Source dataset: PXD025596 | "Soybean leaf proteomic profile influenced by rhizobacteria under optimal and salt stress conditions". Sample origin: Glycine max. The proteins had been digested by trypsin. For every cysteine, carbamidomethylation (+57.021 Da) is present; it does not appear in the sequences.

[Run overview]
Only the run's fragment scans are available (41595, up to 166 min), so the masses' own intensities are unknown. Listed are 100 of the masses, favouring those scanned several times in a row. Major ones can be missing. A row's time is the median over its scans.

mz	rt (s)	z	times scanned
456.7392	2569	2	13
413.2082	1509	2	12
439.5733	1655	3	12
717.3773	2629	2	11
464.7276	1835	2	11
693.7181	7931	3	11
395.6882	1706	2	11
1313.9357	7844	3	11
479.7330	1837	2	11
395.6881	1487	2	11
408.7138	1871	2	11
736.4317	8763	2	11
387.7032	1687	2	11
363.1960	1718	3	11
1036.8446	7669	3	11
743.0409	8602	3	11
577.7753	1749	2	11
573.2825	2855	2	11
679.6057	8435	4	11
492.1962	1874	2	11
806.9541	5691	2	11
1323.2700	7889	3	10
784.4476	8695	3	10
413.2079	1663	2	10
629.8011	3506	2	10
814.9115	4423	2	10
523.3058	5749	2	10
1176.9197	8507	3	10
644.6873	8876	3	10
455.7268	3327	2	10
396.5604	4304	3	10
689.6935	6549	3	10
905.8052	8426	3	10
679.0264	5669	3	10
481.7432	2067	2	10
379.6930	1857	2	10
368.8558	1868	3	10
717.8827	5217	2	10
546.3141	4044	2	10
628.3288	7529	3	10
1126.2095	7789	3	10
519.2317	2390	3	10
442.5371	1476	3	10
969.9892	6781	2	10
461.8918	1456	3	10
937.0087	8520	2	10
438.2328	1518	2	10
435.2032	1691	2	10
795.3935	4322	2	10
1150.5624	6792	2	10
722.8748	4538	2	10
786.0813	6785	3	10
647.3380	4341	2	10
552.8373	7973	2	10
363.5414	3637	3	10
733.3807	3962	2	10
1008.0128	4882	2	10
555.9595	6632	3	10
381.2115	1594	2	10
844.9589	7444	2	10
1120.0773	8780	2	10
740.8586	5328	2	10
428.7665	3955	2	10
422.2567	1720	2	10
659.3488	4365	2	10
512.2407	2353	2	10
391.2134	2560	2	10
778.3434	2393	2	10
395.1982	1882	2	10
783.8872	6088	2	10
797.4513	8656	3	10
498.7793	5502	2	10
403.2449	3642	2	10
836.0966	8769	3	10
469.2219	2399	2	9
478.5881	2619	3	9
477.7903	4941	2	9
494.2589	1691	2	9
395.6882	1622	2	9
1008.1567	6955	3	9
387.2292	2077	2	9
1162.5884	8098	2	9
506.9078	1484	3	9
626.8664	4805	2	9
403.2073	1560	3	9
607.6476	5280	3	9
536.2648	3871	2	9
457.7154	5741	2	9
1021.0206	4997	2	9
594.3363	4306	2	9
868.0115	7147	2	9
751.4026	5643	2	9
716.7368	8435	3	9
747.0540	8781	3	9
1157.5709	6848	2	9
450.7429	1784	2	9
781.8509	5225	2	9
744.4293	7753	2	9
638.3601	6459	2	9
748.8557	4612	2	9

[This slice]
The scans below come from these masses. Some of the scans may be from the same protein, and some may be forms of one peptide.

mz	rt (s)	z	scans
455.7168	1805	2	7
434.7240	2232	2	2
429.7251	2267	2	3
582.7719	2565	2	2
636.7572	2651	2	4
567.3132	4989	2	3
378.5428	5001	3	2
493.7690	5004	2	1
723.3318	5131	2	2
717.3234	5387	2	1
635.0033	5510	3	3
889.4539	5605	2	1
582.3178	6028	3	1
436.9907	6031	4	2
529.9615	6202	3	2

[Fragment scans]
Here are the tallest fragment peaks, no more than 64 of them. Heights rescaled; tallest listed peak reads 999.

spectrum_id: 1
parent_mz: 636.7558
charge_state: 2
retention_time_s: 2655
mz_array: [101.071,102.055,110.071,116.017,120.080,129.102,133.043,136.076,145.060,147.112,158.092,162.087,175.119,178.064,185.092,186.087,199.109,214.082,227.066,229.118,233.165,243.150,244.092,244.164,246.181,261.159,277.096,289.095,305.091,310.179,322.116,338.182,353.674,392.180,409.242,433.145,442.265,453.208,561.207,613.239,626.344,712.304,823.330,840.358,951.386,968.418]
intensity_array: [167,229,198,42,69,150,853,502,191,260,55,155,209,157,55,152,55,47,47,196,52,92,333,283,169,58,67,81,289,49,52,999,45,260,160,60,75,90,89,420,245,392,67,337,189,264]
Peak assignments: 101.071 imm Q, 133.043 imm C(cam), 136.076 imm Y, 145.060 b(2), 158.092 y(1)-NH3, 175.119 y(1), 277.096 a(3), 289.095 internal-CQ, 305.091 b(3), 338.182 y(2), 433.145 b(4), 453.208 y(3), 561.207 b(5), 613.239 y(4), 712.304 y(5), 823.330 y(6)-NH3, 840.358 y(6), 951.386 y(7)-NH3, 968.418 y(7)
Possible peptides:
#1 SGCQQVCDYR (prob. 99%)
Source protein: Beta-galactosidase (GLYMA_08G111000, Q6X0N7)

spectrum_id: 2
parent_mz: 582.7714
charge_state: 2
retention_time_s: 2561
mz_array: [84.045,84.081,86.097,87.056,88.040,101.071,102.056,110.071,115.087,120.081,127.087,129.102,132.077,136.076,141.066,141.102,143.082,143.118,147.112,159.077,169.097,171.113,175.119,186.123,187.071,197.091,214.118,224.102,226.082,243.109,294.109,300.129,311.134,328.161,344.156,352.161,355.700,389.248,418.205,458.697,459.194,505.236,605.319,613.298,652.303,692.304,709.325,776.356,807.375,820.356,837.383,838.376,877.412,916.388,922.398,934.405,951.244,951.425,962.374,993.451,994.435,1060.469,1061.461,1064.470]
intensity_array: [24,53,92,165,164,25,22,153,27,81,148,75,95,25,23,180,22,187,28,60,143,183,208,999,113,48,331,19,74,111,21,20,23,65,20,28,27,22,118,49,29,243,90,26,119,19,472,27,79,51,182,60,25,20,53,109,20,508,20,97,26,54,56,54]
Peak assignments: 84.045 imm E-H2O, 87.056 a(1), 101.071 imm Q, 102.056 imm E, 120.081 imm F, 159.077 internal-GE-CO, 175.119 y(1), 186.123 a(2), 187.071 internal-GE, 197.091 b(2)-NH3, 214.118 b(2), 243.109 internal-NQ, 300.129 internal-NQG, 311.134 b(3)-NH3, 328.161 b(3), 344.156 y(3)-NH3, 418.205 y(4), 505.236 y(5), 652.303 y(6), 692.304 y(7)-NH3, 709.325 y(7), 820.356 y(8)-NH3, 837.383 y(8), 934.405 y(9)-NH3, 951.425 y(9)
Possible peptides:
#1 NVNQGFSGGER (prob. 99%)
Source protein: ABC transporter domain-containing protein (LOC100798005, I1K648)

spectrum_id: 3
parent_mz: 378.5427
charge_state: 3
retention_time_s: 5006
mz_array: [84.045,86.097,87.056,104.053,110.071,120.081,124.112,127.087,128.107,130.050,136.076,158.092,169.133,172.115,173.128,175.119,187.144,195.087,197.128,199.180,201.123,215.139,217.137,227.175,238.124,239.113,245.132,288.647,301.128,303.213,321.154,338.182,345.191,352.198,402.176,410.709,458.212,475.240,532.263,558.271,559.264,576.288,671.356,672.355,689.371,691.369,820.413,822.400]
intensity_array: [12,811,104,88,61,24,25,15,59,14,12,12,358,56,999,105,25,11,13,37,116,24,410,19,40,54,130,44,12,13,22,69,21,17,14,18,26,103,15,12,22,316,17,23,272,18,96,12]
Peak assignments: 86.097 imm L/I, 104.053 imm M, 110.071 imm H, 136.076 imm Y, 158.092 y(1)-NH3, 173.128 a(2), 175.119 y(1), 187.144 internal-IT-CO, 197.128 internal-IT-H2O, 199.180 internal-LL-CO, 201.123 b(2), 215.139 internal-IT, 217.137 internal-LM-CO, 227.175 internal-LL, 238.124 y(3)^2+, 239.113 internal-TH, 245.132 internal-LM, 288.647 y(4)^2+, 301.128 internal-HY, 321.154 y(2)-NH3, 338.182 y(2), 345.191 y(5)^2+, 352.198 internal-ITH, 402.176 internal-THY, 410.709 y(6)^2+, 458.212 y(3)-NH3, 475.240 y(3), 559.264 y(4)-NH3, 576.288 y(4), 671.356 y(5)-H2O, 689.371 y(5), 820.413 y(6)
Possible peptides:
#1 SLLMITHYR (prob. 99%)
Source protein: ABC transporter domain-containing protein (LOC100798005, I1K648)

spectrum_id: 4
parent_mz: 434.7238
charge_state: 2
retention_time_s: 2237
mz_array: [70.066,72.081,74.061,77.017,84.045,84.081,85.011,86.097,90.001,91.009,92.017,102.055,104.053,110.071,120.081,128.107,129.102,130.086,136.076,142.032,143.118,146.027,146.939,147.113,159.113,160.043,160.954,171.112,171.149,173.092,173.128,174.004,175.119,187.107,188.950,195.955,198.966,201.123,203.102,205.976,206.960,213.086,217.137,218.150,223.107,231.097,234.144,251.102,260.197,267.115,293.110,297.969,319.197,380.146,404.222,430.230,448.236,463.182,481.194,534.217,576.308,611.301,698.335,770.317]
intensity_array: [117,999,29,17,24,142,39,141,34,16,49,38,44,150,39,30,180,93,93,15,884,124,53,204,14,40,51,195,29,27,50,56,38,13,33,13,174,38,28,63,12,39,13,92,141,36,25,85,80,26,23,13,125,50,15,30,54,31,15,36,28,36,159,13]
Peak assignments: 72.081 imm V, 74.061 imm T, 84.045 imm E-H2O, 84.081 imm K-NH3, 102.055 imm E, 129.102 y(1)-H2O, 130.086 y(1)-NH3, 136.076 imm Y, 143.118 a(2), 147.113 y(1), 159.113 internal-VS-CO, 171.112 b(2), 173.092 internal-TA, 187.107 internal-VS, 201.123 y(2)-NH3, 203.102 internal-ET-CO, 213.086 internal-ET-H2O, 218.150 y(2), 223.107 internal-SY-CO, 231.097 internal-ET, 251.102 internal-SY, 293.110 internal-YE, 319.197 y(3), 380.146 internal-SYE, 430.230 y(4)-H2O, 448.236 y(4), 481.194 internal-SYET, 611.301 y(5), 698.335 y(6)
Possible peptides:
#1 AVSYETAK (prob. 99%)
Source protein: Uncharacterized protein (C6T6K1)

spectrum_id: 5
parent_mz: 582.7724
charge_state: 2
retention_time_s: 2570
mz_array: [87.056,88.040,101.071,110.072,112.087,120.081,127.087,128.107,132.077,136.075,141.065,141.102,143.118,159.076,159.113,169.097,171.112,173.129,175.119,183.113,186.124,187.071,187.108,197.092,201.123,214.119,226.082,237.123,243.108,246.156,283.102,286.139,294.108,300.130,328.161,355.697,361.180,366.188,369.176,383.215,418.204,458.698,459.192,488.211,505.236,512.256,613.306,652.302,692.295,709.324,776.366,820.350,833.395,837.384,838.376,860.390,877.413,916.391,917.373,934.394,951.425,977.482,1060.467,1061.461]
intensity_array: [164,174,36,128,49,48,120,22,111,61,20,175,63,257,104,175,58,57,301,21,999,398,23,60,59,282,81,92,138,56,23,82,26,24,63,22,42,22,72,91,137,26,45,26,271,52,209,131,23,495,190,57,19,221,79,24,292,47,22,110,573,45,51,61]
The same precursor as scan 2 and at about the same time. Shared peaks include scan 2's b(3), y(1), y(4), y(5), y(6), y(7), y(8) and y(9).
Peak assignments: 87.056 a(1), 101.071 imm Q, 112.087 imm R-NH3, 120.081 imm F, 175.119 y(1), 186.124 a(2), 197.092 b(2)-NH3, 214.119 b(2), 243.108 internal-NQ, 300.130 internal-NQG, 328.161 b(3), 361.180 y(3), 418.204 y(4), 488.211 y(5)-NH3, 505.236 y(5), 652.302 y(6), 692.295 y(7)-NH3, 709.324 y(7), 820.350 y(8)-NH3, 837.384 y(8), 934.394 y(9)-NH3, 951.425 y(9)
Possible peptides:
#1 NVNQGFSGGER (prob. 99%)
Source protein: ABC transporter domain-containing protein (LOC100798005, I1K648)
Probably co-isolated: DAVTYTEHAR (2+), giving 187.071 b(2), 246.156 y(2), 286.139 b(3), 383.215 y(3), 512.256 y(4), 613.306 y(5), 776.366 y(6), 877.413 y(7)

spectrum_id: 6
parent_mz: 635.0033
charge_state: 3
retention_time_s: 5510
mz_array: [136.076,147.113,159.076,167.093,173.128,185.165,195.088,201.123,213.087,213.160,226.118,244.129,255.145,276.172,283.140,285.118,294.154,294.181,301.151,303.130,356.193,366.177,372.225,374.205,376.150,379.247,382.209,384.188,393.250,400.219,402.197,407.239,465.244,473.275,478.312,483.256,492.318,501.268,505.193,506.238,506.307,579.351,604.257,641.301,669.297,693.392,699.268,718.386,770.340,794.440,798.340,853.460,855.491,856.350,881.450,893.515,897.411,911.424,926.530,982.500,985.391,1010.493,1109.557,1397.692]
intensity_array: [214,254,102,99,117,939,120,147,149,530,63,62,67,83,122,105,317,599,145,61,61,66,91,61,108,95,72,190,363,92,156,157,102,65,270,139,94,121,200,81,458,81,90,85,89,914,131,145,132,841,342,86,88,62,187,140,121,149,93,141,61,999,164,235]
Peak assignments: 136.076 imm Y, 147.113 y(1), 159.076 internal-TG, 167.093 internal-GH-CO, 173.128 internal-VT-CO, 185.165 a(2), 195.088 internal-GH, 201.123 internal-VT, 213.087 internal-PD, 213.160 b(2), 226.118 internal-GSV-H2O, 244.129 internal-GSV, 276.172 y(2)-H2O, 294.154 internal-VGH, 294.181 y(2), 301.151 internal-GGSV, 303.130 internal-TGGS, 376.150 internal-PDY, 393.250 y(3), 407.239 internal-LVGH, 478.312 a(5), 492.318 y(4), 505.193 internal-PDYE, 506.307 b(5), 579.351 y(5), 604.257 internal-PDYEV, 693.392 y(7), 718.386 b(7), 794.440 y(8), 853.460 a(8), 881.450 b(8), 893.515 y(9), 982.500 a(9), 1010.493 b(9), 1109.557 b(10), 1397.692 y(13)
Possible peptides:
#1 VLVGHPDYEVTGGSVVFK (prob. 99%)
Source protein: ABC transporter domain-containing protein (LOC100798005, I1K648)

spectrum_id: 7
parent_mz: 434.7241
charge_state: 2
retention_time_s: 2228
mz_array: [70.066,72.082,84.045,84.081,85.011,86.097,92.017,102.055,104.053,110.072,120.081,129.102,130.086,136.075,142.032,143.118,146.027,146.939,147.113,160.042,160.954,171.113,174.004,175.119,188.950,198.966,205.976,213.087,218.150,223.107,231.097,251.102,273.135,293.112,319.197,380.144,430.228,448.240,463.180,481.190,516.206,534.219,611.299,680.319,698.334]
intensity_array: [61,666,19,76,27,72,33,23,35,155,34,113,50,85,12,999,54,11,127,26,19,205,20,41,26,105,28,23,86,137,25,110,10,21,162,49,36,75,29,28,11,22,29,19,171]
The same precursor as scan 4 and at about the same time. Recurring here: that scan's b(2), y(1), y(2), y(3), y(4), y(5) and y(6).
Peak assignments: 72.082 imm V, 84.045 imm E-H2O, 84.081 imm K-NH3, 102.055 imm E, 129.102 y(1)-H2O, 130.086 y(1)-NH3, 136.075 imm Y, 143.118 a(2), 147.113 y(1), 171.113 b(2), 213.087 internal-ET-H2O, 218.150 y(2), 223.107 internal-SY-CO, 231.097 internal-ET, 251.102 internal-SY, 293.112 internal-YE, 319.197 y(3), 380.144 internal-SYE, 430.228 y(4)-H2O, 448.240 y(4), 481.190 internal-SYET, 611.299 y(5), 680.319 y(6)-H2O, 698.334 y(6)
Possible peptides:
#1 AVSYETAK (prob. 99%)
Source protein: Uncharacterized protein (C6T6K1)

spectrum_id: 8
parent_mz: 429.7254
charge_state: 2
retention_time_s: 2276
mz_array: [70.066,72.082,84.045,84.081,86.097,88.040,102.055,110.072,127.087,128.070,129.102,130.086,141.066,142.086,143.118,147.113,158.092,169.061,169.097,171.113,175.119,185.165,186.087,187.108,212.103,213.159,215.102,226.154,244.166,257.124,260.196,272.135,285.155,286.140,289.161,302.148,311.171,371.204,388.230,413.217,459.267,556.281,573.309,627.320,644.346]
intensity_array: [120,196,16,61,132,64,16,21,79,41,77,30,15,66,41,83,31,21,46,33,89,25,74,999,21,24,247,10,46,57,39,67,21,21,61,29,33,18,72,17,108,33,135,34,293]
Peak assignments: 72.082 imm V, 88.040 a(1), 143.118 internal-VA-CO, 158.092 y(1)-NH3, 171.113 internal-VA, 175.119 y(1), 186.087 internal-AN, 187.108 a(2), 215.102 b(2), 257.124 internal-ANA, 272.135 y(2)-NH3, 285.155 internal-VAN, 286.140 b(3), 289.161 y(2), 371.204 y(3)-NH3, 388.230 y(3), 459.267 y(4), 556.281 y(5)-NH3, 573.309 y(5), 627.320 y(6)-NH3, 644.346 y(6)
Possible peptides:
#1 DVANAVNR (prob. 99%)
Source protein: ABC transporter domain-containing protein (LOC100798005, I1K648)

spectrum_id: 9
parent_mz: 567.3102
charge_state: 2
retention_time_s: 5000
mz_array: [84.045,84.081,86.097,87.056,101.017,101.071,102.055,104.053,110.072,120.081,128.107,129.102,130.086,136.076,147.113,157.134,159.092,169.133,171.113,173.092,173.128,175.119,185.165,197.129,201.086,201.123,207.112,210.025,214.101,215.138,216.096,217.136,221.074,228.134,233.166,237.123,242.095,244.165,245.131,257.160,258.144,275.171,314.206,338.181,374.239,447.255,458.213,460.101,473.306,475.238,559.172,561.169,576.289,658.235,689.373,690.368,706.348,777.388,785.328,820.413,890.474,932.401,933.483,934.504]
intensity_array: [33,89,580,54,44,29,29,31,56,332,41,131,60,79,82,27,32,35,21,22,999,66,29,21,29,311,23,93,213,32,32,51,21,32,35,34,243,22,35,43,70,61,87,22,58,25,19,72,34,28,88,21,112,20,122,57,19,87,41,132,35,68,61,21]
Same neutral mass as scan 3, in a different charge state and at about the same time. Shared peaks include scan 3's b(2), y(1), y(2), y(3), y(4), y(5) and y(6).
Peak assignments: 86.097 imm L/I, 104.053 imm M, 110.072 imm H, 136.076 imm Y, 173.128 a(2), 175.119 y(1), 197.129 internal-IT-H2O, 201.123 b(2), 215.138 internal-IT, 217.136 internal-LM-CO, 245.131 internal-LM, 314.206 b(3), 338.181 y(2), 458.213 y(3)-NH3, 475.238 y(3), 576.289 y(4), 689.373 y(5), 820.413 y(6)
Possible peptides:
#1 SLLMITHYR (prob. 99%)
Source protein: ABC transporter domain-containing protein (LOC100798005, I1K648)

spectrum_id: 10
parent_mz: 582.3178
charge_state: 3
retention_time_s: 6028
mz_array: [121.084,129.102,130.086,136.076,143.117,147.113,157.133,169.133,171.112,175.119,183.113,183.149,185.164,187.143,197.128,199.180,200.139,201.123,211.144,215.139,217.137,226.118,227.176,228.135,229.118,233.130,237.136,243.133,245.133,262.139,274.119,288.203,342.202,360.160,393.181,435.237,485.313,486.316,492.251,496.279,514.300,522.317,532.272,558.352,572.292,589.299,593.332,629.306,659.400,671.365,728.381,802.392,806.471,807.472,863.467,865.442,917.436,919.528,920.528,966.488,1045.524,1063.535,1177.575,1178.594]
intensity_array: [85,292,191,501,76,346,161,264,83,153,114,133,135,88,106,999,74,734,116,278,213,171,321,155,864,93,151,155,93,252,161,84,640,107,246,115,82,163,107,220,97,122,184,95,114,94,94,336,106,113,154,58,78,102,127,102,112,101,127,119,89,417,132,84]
Peak assignments: 129.102 y(1)-H2O, 130.086 y(1)-NH3, 147.113 y(1), 199.180 a(2), 227.176 b(2), 262.139 y(2), 342.202 b(3), 393.181 y(3), 435.237 internal-PTHV, 492.251 y(4), 532.272 y(9)^2+, 572.292 internal-PTHVH, 589.299 y(10)^2+, 629.306 y(5), 671.365 internal-PTHVHV, 728.381 y(6), 865.442 y(7), 966.488 y(8), 1045.524 y(9)-H2O, 1063.535 y(9), 1177.575 y(10)
Possible peptides:
#1 ILDLLNPTHVHVMDK (prob. 99%)
Source protein: ABC transporter domain-containing protein (LOC100798005, I1K648)

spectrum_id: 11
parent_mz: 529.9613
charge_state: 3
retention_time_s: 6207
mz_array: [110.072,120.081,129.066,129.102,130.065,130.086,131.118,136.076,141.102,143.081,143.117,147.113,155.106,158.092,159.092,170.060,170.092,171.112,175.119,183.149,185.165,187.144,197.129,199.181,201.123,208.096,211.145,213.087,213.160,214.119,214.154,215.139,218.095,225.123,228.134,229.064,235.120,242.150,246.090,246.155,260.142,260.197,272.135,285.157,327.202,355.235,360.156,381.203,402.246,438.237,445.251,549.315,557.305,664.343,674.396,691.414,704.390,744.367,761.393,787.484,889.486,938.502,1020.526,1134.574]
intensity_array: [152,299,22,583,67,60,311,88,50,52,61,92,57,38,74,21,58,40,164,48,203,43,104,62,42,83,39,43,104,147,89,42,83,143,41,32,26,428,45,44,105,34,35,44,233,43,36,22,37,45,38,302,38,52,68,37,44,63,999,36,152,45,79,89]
Peak assignments: 120.081 imm F, 158.092 y(1)-NH3, 175.119 y(1), 185.165 internal-LV-CO, 213.087 internal-PD, 213.160 internal-LV, 214.119 internal-VN, 214.154 a(2), 218.095 internal-NM-CO, 225.123 b(2)-NH3, 228.134 internal-LN, 242.150 b(2), 246.090 internal-NM, 260.142 internal-MK, 272.135 y(2)-NH3, 327.202 internal-LVN, 355.235 b(3), 360.156 internal-PDF, 381.203 y(6)^2+, 402.246 y(3), 445.251 y(7)^2+, 549.315 y(4), 664.343 y(5), 744.367 y(6)-NH3, 761.393 y(6), 889.486 y(7), 1020.526 y(8), 1134.574 y(9)
Possible peptides:
#1 LQLVNMKPDFLNR (prob. 99%)
Source protein: ABC transporter domain-containing protein (LOC100798005, I1K648)

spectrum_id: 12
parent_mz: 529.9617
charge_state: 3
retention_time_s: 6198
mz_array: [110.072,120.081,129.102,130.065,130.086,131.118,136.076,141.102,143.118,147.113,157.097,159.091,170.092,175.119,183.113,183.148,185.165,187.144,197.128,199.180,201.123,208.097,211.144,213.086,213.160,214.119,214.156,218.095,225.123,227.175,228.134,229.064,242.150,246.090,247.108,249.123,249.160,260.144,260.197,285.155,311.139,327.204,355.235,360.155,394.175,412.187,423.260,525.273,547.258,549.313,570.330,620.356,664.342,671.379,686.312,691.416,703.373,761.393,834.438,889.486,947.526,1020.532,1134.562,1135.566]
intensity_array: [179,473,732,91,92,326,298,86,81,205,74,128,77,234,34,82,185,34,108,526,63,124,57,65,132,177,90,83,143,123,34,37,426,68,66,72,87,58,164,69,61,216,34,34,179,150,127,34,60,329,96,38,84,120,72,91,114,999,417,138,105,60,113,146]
Same precursor as scan 11 and at about the same time. Shared peaks include scan 11's b(3), y(1), y(4), y(5), y(6), y(7), y(8) and y(9).
Peak assignments: 120.081 imm F, 175.119 y(1), 214.156 a(2), 225.123 b(2)-NH3, 242.150 b(2), 327.204 internal-LVN, 355.235 b(3), 360.155 internal-PDF, 549.313 y(4), 664.342 y(5), 761.393 y(6), 889.486 y(7), 1020.532 y(8), 1134.562 y(9), 1135.566 y(9) isotope
Possible peptides:
#1 LQLVNMKPDFLNR (prob. 99%)
Source protein: ABC transporter domain-containing protein (LOC100798005, I1K648)
Probably co-isolated: ILYTFYLK (2+), giving 147.113 y(1), 227.175 b(2), 260.197 y(2), 423.260 y(3), 570.330 y(4), 671.379 y(5), 834.438 y(6), 947.526 y(7)

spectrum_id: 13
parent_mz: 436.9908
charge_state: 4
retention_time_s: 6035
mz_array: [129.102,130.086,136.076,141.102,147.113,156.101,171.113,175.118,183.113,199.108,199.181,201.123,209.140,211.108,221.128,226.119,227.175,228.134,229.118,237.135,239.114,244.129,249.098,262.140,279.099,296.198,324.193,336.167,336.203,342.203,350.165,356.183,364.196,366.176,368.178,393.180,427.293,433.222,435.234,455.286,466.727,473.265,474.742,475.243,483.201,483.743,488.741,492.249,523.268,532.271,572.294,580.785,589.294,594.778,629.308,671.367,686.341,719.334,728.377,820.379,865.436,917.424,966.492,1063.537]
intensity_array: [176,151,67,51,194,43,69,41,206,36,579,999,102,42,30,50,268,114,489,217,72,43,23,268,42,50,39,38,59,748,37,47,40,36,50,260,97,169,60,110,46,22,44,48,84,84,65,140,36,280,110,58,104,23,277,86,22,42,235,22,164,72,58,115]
Same neutral mass as scan 10, at another charge and at about the same time. Recurring here: scan 10's y(4), y(5), y(6), y(7), y(8), y(9), y(9)^2+ and y(10)^2+.
Peak assignments: 129.102 y(1)-H2O, 130.086 y(1)-NH3, 147.113 y(1), 171.113 internal-PT-CO, 199.108 internal-PT, 199.181 a(2), 201.123 internal-LD-CO, 209.140 internal-HV-CO, 227.175 b(2), 228.134 internal-LN, 229.118 internal-LD, 237.135 internal-HV, 239.114 internal-TH, 244.129 y(2)-H2O, 262.140 y(2), 324.193 b(3)-H2O, 336.167 internal-PTH, 336.203 internal-VHV, 342.203 b(3), 368.178 internal-HVM, 393.180 y(3), 427.293 a(4), 433.222 y(7)^2+, 435.234 internal-PTHV, 455.286 b(4), 473.265 internal-HVHV, 474.742 y(8)-H2O^2+, 475.243 internal-THVH, 483.201 internal-HVMD, 483.743 y(8)^2+, 492.249 y(4), 523.268 y(9)-H2O^2+, 532.271 y(9)^2+, 572.294 internal-PTHVH, 580.785 y(10)-NH3^2+, 589.294 y(10)^2+, 629.308 y(5), 671.367 internal-PTHVHV, 728.377 y(6), 865.436 y(7), 966.492 y(8), 1063.537 y(9)
Possible peptides:
#1 ILDLLNPTHVHVMDK (prob. 99%)
Source protein: ABC transporter domain-containing protein (LOC100798005, I1K648)

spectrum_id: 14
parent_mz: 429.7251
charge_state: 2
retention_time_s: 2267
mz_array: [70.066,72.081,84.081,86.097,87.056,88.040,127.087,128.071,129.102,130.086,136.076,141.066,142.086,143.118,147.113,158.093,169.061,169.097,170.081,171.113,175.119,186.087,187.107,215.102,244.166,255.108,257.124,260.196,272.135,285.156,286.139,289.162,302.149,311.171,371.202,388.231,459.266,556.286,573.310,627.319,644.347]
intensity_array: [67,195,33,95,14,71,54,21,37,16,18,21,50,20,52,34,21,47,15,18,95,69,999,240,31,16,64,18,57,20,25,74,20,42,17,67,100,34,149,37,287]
Same precursor as scan 8 and at about the same time. The peaks in common include that scan's b(2), b(3), y(1), y(2), y(3), y(4), y(5) and y(6).
Peak assignments: 72.081 imm V, 87.056 imm N, 88.040 a(1), 143.118 internal-VA-CO, 158.093 y(1)-NH3, 171.113 internal-VA, 175.119 y(1), 186.087 internal-AN, 187.107 a(2), 215.102 b(2), 257.124 internal-ANA, 272.135 y(2)-NH3, 285.156 internal-VAN, 286.139 b(3), 289.162 y(2), 371.202 y(3)-NH3, 388.231 y(3), 459.266 y(4), 556.286 y(5)-NH3, 573.310 y(5), 627.319 y(6)-NH3, 644.347 y(6)
Possible peptides:
#1 DVANAVNR (prob. 99%)
Source protein: ABC transporter domain-containing protein (LOC100798005, I1K648)

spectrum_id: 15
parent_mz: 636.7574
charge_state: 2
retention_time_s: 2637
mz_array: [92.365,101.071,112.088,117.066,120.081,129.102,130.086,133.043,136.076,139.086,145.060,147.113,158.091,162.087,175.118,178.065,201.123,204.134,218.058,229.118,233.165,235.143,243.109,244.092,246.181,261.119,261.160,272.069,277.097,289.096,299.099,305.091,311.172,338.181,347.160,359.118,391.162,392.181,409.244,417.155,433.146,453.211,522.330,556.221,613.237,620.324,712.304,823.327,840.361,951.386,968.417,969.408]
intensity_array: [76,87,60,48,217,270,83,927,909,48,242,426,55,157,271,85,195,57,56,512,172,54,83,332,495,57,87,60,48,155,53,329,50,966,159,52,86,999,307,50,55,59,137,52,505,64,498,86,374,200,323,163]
Same precursor as scan 1 and at about the same time. The peaks in common include scan 1's b(4), y(1), y(2), y(3), y(4), y(5), y(6) and y(7).
Peak assignments: 101.071 imm Q, 112.088 imm R-NH3, 117.066 a(2), 133.043 imm C(cam), 136.076 imm Y, 145.060 b(2), 158.091 y(1)-NH3, 175.118 y(1), 218.058 internal-GC, 277.097 a(3), 289.096 internal-CQ, 305.091 b(3), 338.181 y(2), 417.155 internal-CQQ, 433.146 b(4), 453.211 y(3), 556.221 y(8)-NH3^2+, 613.237 y(4), 712.304 y(5), 840.361 y(6), 951.386 y(7)-NH3, 968.417 y(7)
Possible peptides:
#1 SGCQQVCDYR (prob. 99%)
Source protein: Beta-galactosidase (GLYMA_08G111000, Q6X0N7)

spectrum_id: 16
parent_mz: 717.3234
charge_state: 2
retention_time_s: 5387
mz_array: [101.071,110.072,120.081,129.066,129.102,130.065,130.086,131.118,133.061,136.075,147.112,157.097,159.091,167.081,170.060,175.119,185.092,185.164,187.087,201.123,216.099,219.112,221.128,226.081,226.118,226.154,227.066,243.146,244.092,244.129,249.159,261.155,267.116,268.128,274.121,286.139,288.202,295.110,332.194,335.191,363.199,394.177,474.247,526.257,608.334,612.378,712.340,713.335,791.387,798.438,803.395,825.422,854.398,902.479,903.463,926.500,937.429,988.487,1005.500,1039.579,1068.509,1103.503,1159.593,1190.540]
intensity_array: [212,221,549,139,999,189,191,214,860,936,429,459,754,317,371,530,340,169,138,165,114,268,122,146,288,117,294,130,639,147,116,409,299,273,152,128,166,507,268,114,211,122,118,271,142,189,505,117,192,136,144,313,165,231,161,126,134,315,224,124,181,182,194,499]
Peak assignments: 101.071 imm Q, 136.075 imm Y, 159.091 imm W, 175.119 y(1), 216.099 a(2), 226.081 b(2)-H2O, 227.066 b(2)-NH3, 244.092 b(2), 363.199 y(3), 526.257 y(4), 712.340 y(5), 825.422 y(6), 988.487 y(7), 1103.503 y(8), 1190.540 y(9)
Possible peptides:
#1 DQSDYLWYSTR (prob. 99%)
Source protein: Beta-galactosidase (GLYMA_08G111000, Q6X0N7)

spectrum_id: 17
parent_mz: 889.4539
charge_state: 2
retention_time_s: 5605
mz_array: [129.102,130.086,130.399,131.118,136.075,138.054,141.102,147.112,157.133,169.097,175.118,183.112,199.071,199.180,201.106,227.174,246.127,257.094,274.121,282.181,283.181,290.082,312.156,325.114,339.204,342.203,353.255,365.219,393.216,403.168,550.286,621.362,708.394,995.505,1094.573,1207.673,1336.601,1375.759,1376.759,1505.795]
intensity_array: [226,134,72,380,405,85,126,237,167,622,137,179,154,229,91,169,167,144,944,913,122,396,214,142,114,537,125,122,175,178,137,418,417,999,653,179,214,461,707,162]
Peak assignments: 129.102 y(1)-H2O, 130.086 y(1)-NH3, 136.075 imm Y, 141.102 internal-PA-CO, 147.112 y(1), 169.097 internal-PA, 246.127 a(2), 274.121 b(2), 282.181 internal-PAL, 290.082 internal-CE, 403.168 b(3), 621.362 y(5), 708.394 y(6), 995.505 y(9), 1094.573 y(10), 1207.673 y(11), 1375.759 y(13), 1376.759 y(13) isotope
Possible peptides:
#1 LCEPALVATDSPTYIK (prob. 99%)
Source protein: Beta-galactosidase (GLYMA_08G111000, Q6X0N7)

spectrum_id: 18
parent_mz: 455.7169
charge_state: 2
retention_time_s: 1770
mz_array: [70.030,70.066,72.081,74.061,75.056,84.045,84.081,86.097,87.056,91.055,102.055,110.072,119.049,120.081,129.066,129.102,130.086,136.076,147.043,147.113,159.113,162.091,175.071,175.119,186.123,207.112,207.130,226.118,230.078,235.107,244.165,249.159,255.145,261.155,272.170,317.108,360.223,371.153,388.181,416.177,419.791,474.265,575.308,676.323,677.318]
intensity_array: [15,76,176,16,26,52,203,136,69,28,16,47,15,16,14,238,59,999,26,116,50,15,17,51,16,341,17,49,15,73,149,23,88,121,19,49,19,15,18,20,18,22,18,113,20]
Peak assignments: 72.081 imm V, 84.081 imm K-NH3, 87.056 imm N, 129.102 y(1)-H2O, 130.086 y(1)-NH3, 136.076 imm Y, 147.113 y(1), 207.112 a(2), 230.078 internal-DN, 235.107 b(2), 261.155 y(2), 317.108 internal-SDN, 360.223 y(3), 416.177 internal-SDNV, 474.265 y(4), 676.323 y(6)
Possible peptides:
#1 YASDNVNK (prob. 99%)
Source protein: Uncharacterized protein (C6T6K1)

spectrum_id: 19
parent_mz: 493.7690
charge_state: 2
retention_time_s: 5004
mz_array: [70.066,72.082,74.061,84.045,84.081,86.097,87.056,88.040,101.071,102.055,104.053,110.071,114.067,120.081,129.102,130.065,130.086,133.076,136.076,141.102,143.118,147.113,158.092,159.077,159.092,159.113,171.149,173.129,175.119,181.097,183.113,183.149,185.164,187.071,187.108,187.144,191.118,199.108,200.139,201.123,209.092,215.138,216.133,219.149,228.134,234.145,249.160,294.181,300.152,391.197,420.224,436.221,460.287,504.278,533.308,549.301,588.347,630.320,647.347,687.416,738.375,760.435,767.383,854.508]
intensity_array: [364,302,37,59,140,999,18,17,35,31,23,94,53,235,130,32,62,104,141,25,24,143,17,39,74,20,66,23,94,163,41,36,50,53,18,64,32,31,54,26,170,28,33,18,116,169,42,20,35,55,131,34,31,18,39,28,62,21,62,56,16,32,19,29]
Peak assignments: 70.066 imm P, 84.045 imm E-H2O, 84.081 imm K-NH3, 86.097 imm L/I, 87.056 imm N, 102.055 a(1), 129.102 y(1)-H2O, 130.086 y(1)-NH3, 147.113 y(1), 159.092 imm W, 199.108 a(2), 200.139 internal-LN-CO, 209.092 b(2)-H2O, 216.133 y(2)-H2O, 228.134 internal-LN, 234.145 y(2), 420.224 y(3), 436.221 b(4)-H2O, 533.308 y(4), 549.301 b(5)-H2O, 630.320 y(5)-NH3, 647.347 y(5), 760.435 y(6)
Possible peptides:
#1 EPLNIWSK (prob. 99%)
Source protein: Beta-galactosidase (GLYMA_08G111000, Q6X0N7)

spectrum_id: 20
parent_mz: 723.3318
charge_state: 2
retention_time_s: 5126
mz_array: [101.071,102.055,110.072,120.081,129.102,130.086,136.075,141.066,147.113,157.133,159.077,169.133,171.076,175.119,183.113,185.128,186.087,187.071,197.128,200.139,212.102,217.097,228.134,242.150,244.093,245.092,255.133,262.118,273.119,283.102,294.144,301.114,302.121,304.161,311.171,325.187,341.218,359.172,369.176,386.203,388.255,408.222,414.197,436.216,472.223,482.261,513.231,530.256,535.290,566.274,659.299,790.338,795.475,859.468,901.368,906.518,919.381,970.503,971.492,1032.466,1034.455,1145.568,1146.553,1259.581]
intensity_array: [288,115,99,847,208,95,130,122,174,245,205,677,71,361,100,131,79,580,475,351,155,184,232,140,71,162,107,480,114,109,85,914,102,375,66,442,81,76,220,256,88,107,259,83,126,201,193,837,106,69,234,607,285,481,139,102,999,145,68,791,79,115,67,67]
Peak assignments: 102.055 imm E, 159.077 a(2), 175.119 y(1), 187.071 b(2), 200.139 internal-NL-CO, 228.134 internal-NL, 244.093 internal-EN, 273.119 a(3), 283.102 b(3)-H2O, 301.114 b(3), 304.161 y(2), 341.218 internal-NLL, 386.203 a(4), 414.197 b(4), 513.231 y(4)-NH3, 530.256 y(4), 659.299 y(5), 790.338 y(6), 901.368 y(7)-H2O, 919.381 y(7), 1032.466 y(8), 1259.581 y(10)
Possible peptides:
#1 GENLLEMEPEER (prob. 99%)
Source protein: ABC transporter domain-containing protein (LOC100798005, I1K648)
Probably co-isolated: FNPVQPNIM(ox)LQK (2+), giving 147.113 y(1), 262.118 b(2), 359.172 b(3), 388.255 y(3), 535.290 y(4), 859.468 y(7)

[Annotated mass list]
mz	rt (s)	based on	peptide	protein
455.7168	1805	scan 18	YASDNVNK	Uncharacterized protein (C6T6K1)
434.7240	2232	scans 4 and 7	AVSYETAK	Uncharacterized protein (C6T6K1)
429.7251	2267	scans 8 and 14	DVANAVNR	ABC transporter domain-containing protein (I1K648)
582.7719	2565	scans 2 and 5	NVNQGFSGGER	ABC transporter domain-containing protein (I1K648)
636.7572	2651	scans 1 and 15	SGCQQVCDYR	Beta-galactosidase (Q6X0N7)
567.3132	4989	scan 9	SLLMITHYR	ABC transporter domain-containing protein (I1K648)
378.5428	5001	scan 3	SLLMITHYR	ABC transporter domain-containing protein (I1K648)
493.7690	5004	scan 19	EPLNIWSK	Beta-galactosidase (Q6X0N7)
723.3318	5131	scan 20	GENLLEMEPEER	ABC transporter domain-containing protein (I1K648)
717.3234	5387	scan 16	DQSDYLWYSTR	Beta-galactosidase (Q6X0N7)
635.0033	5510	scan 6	VLVGHPDYEVTGGSVVFK	ABC transporter domain-containing protein (I1K648)
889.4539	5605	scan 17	LCEPALVATDSPTYIK	Beta-galactosidase (Q6X0N7)
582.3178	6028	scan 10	ILDLLNPTHVHVMDK	ABC transporter domain-containing protein (I1K648)
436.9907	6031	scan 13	ILDLLNPTHVHVMDK	ABC transporter domain-containing protein (I1K648)
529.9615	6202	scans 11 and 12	LQLVNMKPDFLNR	ABC transporter domain-containing protein (I1K648)

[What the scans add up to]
- Scans 1, 15, 16, 17 and 19: 4 peptides of Beta-galactosidase (GLYMA_08G111000, Q6X0N7). These scans cover residues 361-376, 494-501, 518-528 and 714-723 of its 909 residues.
- Scans 2, 3, 5, 6, 8, 9, 10, 11, 12, 13, 14 and 20: 7 peptides of ABC transporter domain-containing protein (LOC100798005, I1K648). These scans cover residues 87-116, 169-192, 224-231, 238-246 and 248-262 of its 289 residues.
- Scans 4, 7 and 18: 2 peptides of Uncharacterized protein (C6T6K1). These scans cover residues 109-116 and 130-137 of its 212 residues.